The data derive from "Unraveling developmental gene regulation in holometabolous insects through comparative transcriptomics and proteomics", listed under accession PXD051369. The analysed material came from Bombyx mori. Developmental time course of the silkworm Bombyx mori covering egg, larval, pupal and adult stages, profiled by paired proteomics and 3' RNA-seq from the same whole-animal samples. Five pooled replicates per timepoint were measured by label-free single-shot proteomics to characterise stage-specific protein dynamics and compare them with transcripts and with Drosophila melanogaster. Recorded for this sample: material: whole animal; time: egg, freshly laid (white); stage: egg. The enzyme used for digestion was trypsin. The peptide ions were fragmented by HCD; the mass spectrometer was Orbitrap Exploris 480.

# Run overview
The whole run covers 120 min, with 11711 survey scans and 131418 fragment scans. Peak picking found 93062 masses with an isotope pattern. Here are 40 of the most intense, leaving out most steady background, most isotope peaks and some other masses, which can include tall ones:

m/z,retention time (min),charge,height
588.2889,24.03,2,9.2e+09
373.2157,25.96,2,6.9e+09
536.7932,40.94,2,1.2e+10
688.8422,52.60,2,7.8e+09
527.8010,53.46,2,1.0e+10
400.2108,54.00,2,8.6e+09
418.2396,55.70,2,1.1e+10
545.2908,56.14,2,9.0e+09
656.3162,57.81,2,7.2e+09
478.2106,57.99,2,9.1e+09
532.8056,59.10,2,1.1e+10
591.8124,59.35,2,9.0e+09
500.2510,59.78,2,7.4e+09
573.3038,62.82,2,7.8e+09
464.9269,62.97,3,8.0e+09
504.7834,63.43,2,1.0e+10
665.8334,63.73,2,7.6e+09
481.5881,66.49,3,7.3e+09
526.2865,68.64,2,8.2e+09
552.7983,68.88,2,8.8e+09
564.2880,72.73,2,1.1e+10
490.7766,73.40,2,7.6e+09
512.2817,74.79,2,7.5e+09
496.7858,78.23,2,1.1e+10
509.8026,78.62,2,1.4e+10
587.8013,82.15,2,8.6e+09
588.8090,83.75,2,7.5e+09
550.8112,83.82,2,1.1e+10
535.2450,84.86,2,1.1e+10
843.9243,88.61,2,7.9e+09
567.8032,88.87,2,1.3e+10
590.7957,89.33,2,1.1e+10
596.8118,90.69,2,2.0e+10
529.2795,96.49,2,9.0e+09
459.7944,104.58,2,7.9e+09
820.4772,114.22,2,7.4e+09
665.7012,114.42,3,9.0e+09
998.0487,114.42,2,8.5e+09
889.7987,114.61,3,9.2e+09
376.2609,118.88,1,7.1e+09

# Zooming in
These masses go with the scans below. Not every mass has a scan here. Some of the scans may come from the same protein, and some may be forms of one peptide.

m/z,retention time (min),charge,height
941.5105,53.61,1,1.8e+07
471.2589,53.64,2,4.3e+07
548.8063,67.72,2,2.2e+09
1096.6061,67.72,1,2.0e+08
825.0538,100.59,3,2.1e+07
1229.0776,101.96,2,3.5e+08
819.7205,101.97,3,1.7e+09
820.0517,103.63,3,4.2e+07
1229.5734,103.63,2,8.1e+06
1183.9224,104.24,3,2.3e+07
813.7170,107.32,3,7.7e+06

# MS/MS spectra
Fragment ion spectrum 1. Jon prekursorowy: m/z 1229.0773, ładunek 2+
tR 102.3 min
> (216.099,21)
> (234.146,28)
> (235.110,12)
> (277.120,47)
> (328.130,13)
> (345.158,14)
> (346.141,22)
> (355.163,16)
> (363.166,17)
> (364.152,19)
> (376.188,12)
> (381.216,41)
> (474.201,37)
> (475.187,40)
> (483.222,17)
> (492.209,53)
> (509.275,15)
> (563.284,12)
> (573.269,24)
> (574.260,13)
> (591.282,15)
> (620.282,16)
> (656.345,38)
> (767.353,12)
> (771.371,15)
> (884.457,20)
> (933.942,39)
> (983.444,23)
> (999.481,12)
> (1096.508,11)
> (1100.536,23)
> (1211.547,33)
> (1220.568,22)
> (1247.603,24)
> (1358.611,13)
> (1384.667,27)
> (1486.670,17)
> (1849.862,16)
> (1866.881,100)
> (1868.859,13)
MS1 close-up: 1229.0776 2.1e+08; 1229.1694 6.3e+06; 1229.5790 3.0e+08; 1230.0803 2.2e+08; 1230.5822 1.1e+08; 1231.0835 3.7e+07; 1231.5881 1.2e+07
Proposed peptide: QSFEVPEQQHFTDLDFQFSK, probability 99%
Fragment ions: 234.146 (y2), 381.216 (y3), 509.275 (y4), 656.345 (y5), 771.371 (y6), 884.457 (y7), 999.481 (y8), 1100.536 (y9), 1247.603 (y10), 1384.667 (y11), 1866.881 (y15), 933.942 (y15++), 216.099 (b2), 363.166 (b3), 492.209 (b4), 591.282 (b5), 1849.862 (y15-NH3), 345.158 (b3-H2O), 346.141 (b3-NH3), 474.201 (b4-H2O), 475.187 (b4-NH3), 573.269 (b5-H2O), 574.260 (b5-NH3), 563.284 (a5), 1220.568 (precursor-NH3++), 235.110 (int. SF), 277.120 (int. FE), 355.163 (int. PEQ), 364.152 (int. SFE), 376.188 (int. FEV), 483.222 (int. PEQQ), 620.282 (int. PEQQH), 767.353 (int. PEQQHF)

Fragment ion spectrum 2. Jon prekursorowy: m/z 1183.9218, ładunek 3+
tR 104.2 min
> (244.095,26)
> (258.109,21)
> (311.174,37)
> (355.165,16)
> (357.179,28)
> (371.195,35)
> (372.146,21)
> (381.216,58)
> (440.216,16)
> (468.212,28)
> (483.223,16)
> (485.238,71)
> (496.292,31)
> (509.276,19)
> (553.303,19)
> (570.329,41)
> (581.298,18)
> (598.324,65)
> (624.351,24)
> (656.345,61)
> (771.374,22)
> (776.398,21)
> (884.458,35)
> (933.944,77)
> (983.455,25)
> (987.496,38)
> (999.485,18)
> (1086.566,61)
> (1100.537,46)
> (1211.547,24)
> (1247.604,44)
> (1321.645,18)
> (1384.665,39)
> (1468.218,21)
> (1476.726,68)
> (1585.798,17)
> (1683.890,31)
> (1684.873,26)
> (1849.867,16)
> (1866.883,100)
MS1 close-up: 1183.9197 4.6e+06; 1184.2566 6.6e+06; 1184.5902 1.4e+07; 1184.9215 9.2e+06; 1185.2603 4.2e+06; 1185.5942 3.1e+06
Against scan 1, the neutral mass is about 1092.60 Da heavier. Shared peaks include scan 1's y6, y7, y8, y9, y10, y11, y15 and y15++. Shifted by that mass: scan 1's b5 to 1683.890 (b14 here).
Proposed peptide: LQENLPNVK[Carbamidomethyl]QSFEVPEQQHFTDLDFQFSK, probability 65%
Fragment ions: 381.216 (y3), 509.276 (y4), 656.345 (y5), 771.374 (y6), 884.458 (y7), 999.485 (y8), 1100.537 (y9), 1247.604 (y10), 1384.665 (y11), 1866.883 (y15), 933.944 (y15++), 1321.645 (y21++), 1476.726 (y24++), 371.195 (b3), 485.238 (b4), 598.324 (b5), 1683.890 (b14), 1849.867 (y15-NH3), 1468.218 (y24-NH3++), 468.212 (b4-NH3), 581.298 (b5-NH3), 570.329 (a5), 244.095 (int. EN), 258.109 (int. QE), 311.174 (int. PNV), 355.165 (int. PEQ), 357.179 (int. ENL), 483.223 (int. PEQQ), 496.292 (int. PNVK[Carbamidomethyl]), 624.351 (int. PNVK[Carbamidomethyl]Q)

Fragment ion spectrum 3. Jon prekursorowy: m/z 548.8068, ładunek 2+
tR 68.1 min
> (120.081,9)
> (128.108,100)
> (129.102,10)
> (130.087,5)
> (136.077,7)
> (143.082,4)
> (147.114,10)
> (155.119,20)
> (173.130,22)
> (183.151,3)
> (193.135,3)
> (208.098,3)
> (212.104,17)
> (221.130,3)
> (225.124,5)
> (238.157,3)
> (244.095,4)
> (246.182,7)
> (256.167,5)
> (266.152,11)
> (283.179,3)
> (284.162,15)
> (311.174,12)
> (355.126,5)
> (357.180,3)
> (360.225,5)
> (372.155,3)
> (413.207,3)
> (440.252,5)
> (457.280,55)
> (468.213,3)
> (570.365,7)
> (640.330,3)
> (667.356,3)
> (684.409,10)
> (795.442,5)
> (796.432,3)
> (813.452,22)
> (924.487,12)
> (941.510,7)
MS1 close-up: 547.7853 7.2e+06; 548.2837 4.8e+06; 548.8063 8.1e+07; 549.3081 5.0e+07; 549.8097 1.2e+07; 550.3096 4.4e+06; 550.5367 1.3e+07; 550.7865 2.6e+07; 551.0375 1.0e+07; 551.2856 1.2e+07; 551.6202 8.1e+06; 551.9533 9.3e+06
Proposed peptide: [Acetyl]-LQENLPNVK, probability 85%
Fragment ions: 147.114 (y1), 246.182 (y2), 360.225 (y3), 457.280 (y4), 570.365 (y5), 684.409 (y6), 813.452 (y7), 941.510 (y8), 284.162 (b2), 413.207 (b3), 640.330 (b5), 129.102 (y1-H2O), 130.087 (y1-NH3), 440.252 (y4-NH3), 795.442 (y7-H2O), 796.432 (y7-NH3), 924.487 (y8-NH3), 266.152 (b2-H2O), 128.108 (a1), 256.167 (a2), 212.104 (int. PN), 244.095 (int. EN), 311.174 (int. PNV), 357.180 (int. ENL), 372.155 (int. QEN)

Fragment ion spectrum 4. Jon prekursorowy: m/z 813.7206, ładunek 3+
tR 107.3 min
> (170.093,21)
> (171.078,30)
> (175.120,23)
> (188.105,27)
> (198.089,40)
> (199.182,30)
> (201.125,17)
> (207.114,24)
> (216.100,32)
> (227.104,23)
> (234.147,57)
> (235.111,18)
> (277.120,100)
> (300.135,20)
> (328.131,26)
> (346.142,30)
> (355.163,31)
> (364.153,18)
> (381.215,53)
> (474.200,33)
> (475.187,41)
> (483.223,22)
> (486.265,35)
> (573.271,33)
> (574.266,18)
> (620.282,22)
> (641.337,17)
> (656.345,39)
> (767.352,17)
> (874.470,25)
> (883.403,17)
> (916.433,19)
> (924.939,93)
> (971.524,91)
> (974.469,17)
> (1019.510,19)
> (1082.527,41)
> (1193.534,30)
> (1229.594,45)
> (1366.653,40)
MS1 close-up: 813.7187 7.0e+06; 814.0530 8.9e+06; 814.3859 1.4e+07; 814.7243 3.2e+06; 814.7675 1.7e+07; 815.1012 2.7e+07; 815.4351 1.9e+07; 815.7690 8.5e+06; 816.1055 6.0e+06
Proposed peptide: QSFEVPEQQHFTD[Dehydrated]LDFQFSK, probability 15% or QSFEVPEQQHFTDLD[Dehydrated]FQFSK, probability 15% or QSFEVPEQQHFT[Dehydrated]DLDFQFSK, probability 10%
The peaks do not settle the modification site.
Fragment ions, taking the likeliest candidate: 234.147 (y2), 381.215 (y3), 656.345 (y5), 1082.527 (y9), 1229.594 (y10), 1366.653 (y11), 924.939 (y15++), 974.469 (y16++), 216.100 (b2), 916.433 (y15-NH3++), 198.089 (b2-H2O), 346.142 (b3-NH3), 474.200 (b4-H2O), 475.187 (b4-NH3), 573.271 (b5-H2O), 1193.534 (b10-NH3), 883.403 (b15-H2O++), 188.105 (a2), 207.114 (int. SF-CO), 227.104 (int. PE), 235.111 (int. SF), 277.120 (int. FE), 355.163 (int. PEQ), 364.153 (int. SFE), 483.223 (int. PEQQ), 620.282 (int. PEQQH), 767.352 (int. PEQQHF)

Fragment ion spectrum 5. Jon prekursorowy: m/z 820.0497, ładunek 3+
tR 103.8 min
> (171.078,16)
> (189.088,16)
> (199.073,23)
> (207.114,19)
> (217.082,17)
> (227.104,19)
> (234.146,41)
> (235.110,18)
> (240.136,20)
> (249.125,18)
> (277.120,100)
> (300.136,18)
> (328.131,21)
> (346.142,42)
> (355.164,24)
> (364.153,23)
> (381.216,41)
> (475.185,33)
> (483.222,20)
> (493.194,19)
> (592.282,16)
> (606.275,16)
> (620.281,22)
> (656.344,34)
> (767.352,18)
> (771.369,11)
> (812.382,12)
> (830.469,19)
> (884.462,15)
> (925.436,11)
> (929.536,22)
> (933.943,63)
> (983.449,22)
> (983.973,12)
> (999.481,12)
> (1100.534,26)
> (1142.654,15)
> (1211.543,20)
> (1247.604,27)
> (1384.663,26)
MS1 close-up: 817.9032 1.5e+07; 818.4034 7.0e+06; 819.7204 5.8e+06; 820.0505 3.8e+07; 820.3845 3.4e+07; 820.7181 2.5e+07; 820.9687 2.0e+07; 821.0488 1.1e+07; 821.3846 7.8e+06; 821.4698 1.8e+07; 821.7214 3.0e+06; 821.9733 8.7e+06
Relative to scan 1, this peptide measures about 0.99 Da heavier. Shared peaks include scan 1's y5, y6, y7, y8, y9, y10, y11 and y15++. Moved by the same mass: scan 1's b2 to 217.082, b3 to 364.153, b4 to 493.194.
Proposed peptide: Q[Deamidated]SFEVPEQQHFTDLDFQFSK, probability 98%
Fragment ions: 234.146 (y2), 381.216 (y3), 656.344 (y5), 771.369 (y6), 884.462 (y7), 999.481 (y8), 1100.534 (y9), 1247.604 (y10), 1384.663 (y11), 933.943 (y15++), 217.082 (b2), 364.153 (b3), 493.194 (b4), 1211.543 (b10), 606.275 (b10++), 812.382 (y13-NH3++), 925.436 (y15-NH3++), 199.073 (b2-H2O), 346.142 (b3-H2O), 475.185 (b4-H2O), 189.088 (a2), 207.114 (int. SF-CO), 227.104 (int. PE), 235.110 (int. SF), 249.125 (int. FT), 277.120 (int. FE), 355.164 (int. PEQ), 483.222 (int. PEQQ), 620.281 (int. PEQQH), 767.352 (int. PEQQHF)

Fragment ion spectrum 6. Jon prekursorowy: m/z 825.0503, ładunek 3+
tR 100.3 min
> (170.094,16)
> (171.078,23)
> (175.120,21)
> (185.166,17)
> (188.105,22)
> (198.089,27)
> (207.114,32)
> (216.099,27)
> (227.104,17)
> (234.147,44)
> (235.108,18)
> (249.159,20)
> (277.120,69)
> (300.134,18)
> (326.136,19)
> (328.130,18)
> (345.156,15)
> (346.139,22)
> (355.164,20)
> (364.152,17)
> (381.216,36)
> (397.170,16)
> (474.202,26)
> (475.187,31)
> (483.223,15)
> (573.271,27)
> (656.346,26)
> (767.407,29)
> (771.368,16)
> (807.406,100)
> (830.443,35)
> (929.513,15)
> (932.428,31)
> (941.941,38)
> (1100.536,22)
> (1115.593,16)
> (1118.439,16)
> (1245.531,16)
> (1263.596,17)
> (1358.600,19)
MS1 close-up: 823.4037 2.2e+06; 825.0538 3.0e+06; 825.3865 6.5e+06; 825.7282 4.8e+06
Proposed peptide: QSFEVPEQQH[Oxidation]FTDLDFQFSK, probability 20% or QSFEVP[Oxidation]EQQHFTDLDFQFSK, probability 10%
The peaks do not settle the modification site.
Fragment ions, taking the likeliest candidate: 234.147 (y2), 381.216 (y3), 656.346 (y5), 771.368 (y6), 1100.536 (y9), 941.941 (y15++), 216.099 (b2), 198.089 (b2-H2O), 345.156 (b3-H2O), 346.139 (b3-NH3), 474.202 (b4-H2O), 475.187 (b4-NH3), 573.271 (b5-H2O), 188.105 (a2), 355.164 (int. PEQ), 364.152 (int. SFE), 483.223 (int. PEQQ)

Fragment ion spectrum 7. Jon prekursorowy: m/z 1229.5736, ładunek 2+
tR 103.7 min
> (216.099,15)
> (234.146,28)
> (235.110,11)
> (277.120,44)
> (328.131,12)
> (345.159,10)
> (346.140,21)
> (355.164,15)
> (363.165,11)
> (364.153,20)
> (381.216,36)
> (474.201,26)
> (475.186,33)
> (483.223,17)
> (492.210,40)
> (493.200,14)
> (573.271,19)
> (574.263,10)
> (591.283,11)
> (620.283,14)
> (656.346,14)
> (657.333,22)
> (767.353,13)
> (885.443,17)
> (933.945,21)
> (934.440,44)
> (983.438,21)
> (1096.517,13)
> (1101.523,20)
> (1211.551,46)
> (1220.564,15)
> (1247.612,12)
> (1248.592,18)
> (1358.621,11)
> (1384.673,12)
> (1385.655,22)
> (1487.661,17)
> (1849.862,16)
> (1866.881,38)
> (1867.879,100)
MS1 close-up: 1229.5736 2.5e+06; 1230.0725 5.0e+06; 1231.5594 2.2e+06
Against scan 1, the neutral mass is about 0.99 Da heavier. Recurring here: scan 1's b2, b3, b4, b5, y2 and y3. Shifted by that mass: scan 1's y5 to 657.333, y7 to 885.443, y9 to 1101.523, y10 to 1248.592, y11 to 1385.655.
Proposed peptide: QSFEVPEQQHFTDLDFQ[Deamidated]FSK, probability 90%
Fragment ions: 234.146 (y2), 381.216 (y3), 657.333 (y5), 885.443 (y7), 1101.523 (y9), 1248.592 (y10), 1385.655 (y11), 1867.879 (y15), 934.440 (y15++), 216.099 (b2), 363.165 (b3), 492.210 (b4), 591.283 (b5), 983.438 (y8-NH3), 1849.862 (y15-H2O), 345.159 (b3-H2O), 346.140 (b3-NH3), 474.201 (b4-H2O), 475.186 (b4-NH3), 573.271 (b5-H2O), 574.263 (b5-NH3), 1220.564 (precursor-H2O++), 235.110 (int. SF), 277.120 (int. FE), 355.164 (int. PEQ), 364.153 (int. SFE), 483.223 (int. PEQQ), 620.283 (int. PEQQH), 767.353 (int. PEQQHF)

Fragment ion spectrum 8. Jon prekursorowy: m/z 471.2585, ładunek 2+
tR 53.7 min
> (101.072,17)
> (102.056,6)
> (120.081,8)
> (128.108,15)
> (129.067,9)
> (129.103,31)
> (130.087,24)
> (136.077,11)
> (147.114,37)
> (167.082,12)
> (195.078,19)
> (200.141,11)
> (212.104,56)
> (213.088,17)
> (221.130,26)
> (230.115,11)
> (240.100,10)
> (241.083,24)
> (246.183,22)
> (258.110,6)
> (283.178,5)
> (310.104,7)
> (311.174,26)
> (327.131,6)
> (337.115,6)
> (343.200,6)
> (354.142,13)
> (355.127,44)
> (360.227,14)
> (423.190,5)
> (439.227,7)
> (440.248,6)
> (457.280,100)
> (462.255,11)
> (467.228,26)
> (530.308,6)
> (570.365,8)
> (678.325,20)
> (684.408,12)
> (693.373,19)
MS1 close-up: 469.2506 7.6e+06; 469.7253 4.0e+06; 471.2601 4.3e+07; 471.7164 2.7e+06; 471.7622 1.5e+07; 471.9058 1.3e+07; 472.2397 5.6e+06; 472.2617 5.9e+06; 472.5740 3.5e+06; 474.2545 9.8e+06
Relative to scan 3, the neutral mass is about 155.10 Da lighter. Shared peaks include that scan's y1, y2, y3, y4, y5 and y6. Moved by the same mass: that scan's b3 to 258.110 (b2 here).
Proposed peptide: QENLPNVK, probability 99%
Fragment ions: 147.114 (y1), 246.183 (y2), 360.227 (y3), 457.280 (y4), 570.365 (y5), 684.408 (y6), 258.110 (b2), 129.103 (y1-H2O), 130.087 (y1-NH3), 343.200 (y3-NH3), 240.100 (b2-H2O), 241.083 (b2-NH3), 354.142 (b3-H2O), 355.127 (b3-NH3), 467.228 (b4-H2O), 678.325 (b6-H2O), 101.072 (a1), 230.115 (a2), 462.255 (precursor-H2O++), 212.104 (int. PN), 311.174 (int. PNV), 102.056 (immonium E)

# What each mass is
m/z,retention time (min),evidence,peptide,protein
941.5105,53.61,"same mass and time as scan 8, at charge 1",QENLPNVK,Egg-specific protein (Q17219)
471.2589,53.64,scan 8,QENLPNVK,Egg-specific protein (Q17219)
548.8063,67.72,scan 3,[Acetyl]-LQENLPNVK,Egg-specific protein (Q17219)
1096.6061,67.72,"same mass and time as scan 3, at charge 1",[Acetyl]-LQENLPNVK,Egg-specific protein (Q17219)
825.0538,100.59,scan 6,QSFEVPEQQH[Oxidation]FTDLDFQFSK (only a guess),"Egg-specific protein (Q17219), if the peptide is right"
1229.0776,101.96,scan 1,QSFEVPEQQHFTDLDFQFSK,Egg-specific protein (Q17219)
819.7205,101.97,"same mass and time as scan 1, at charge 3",QSFEVPEQQHFTDLDFQFSK,Egg-specific protein (Q17219)
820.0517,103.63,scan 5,Q[Deamidated]SFEVPEQQHFTDLDFQFSK,Egg-specific protein (Q17219)
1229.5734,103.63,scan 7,QSFEVPEQQHFTDLDFQ[Deamidated]FSK,Egg-specific protein (Q17219)
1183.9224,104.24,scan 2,LQENLPNVK[Carbamidomethyl]QSFEVPEQQHFTDLDFQFSK (uncertain),"Egg-specific protein (Q17219), if the peptide is right"
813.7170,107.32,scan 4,QSFEVPEQQHFTD[Dehydrated]LDFQFSK (only a guess),"Egg-specific protein (Q17219), if the peptide is right"

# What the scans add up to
- Scans 1, 3, 5, 7 and 8: 3 peptides of Egg-specific protein (693022, Q17219). These scans cover residues 513-541 of its 559 residues. Scans 2, 4 and 6 may belong here too.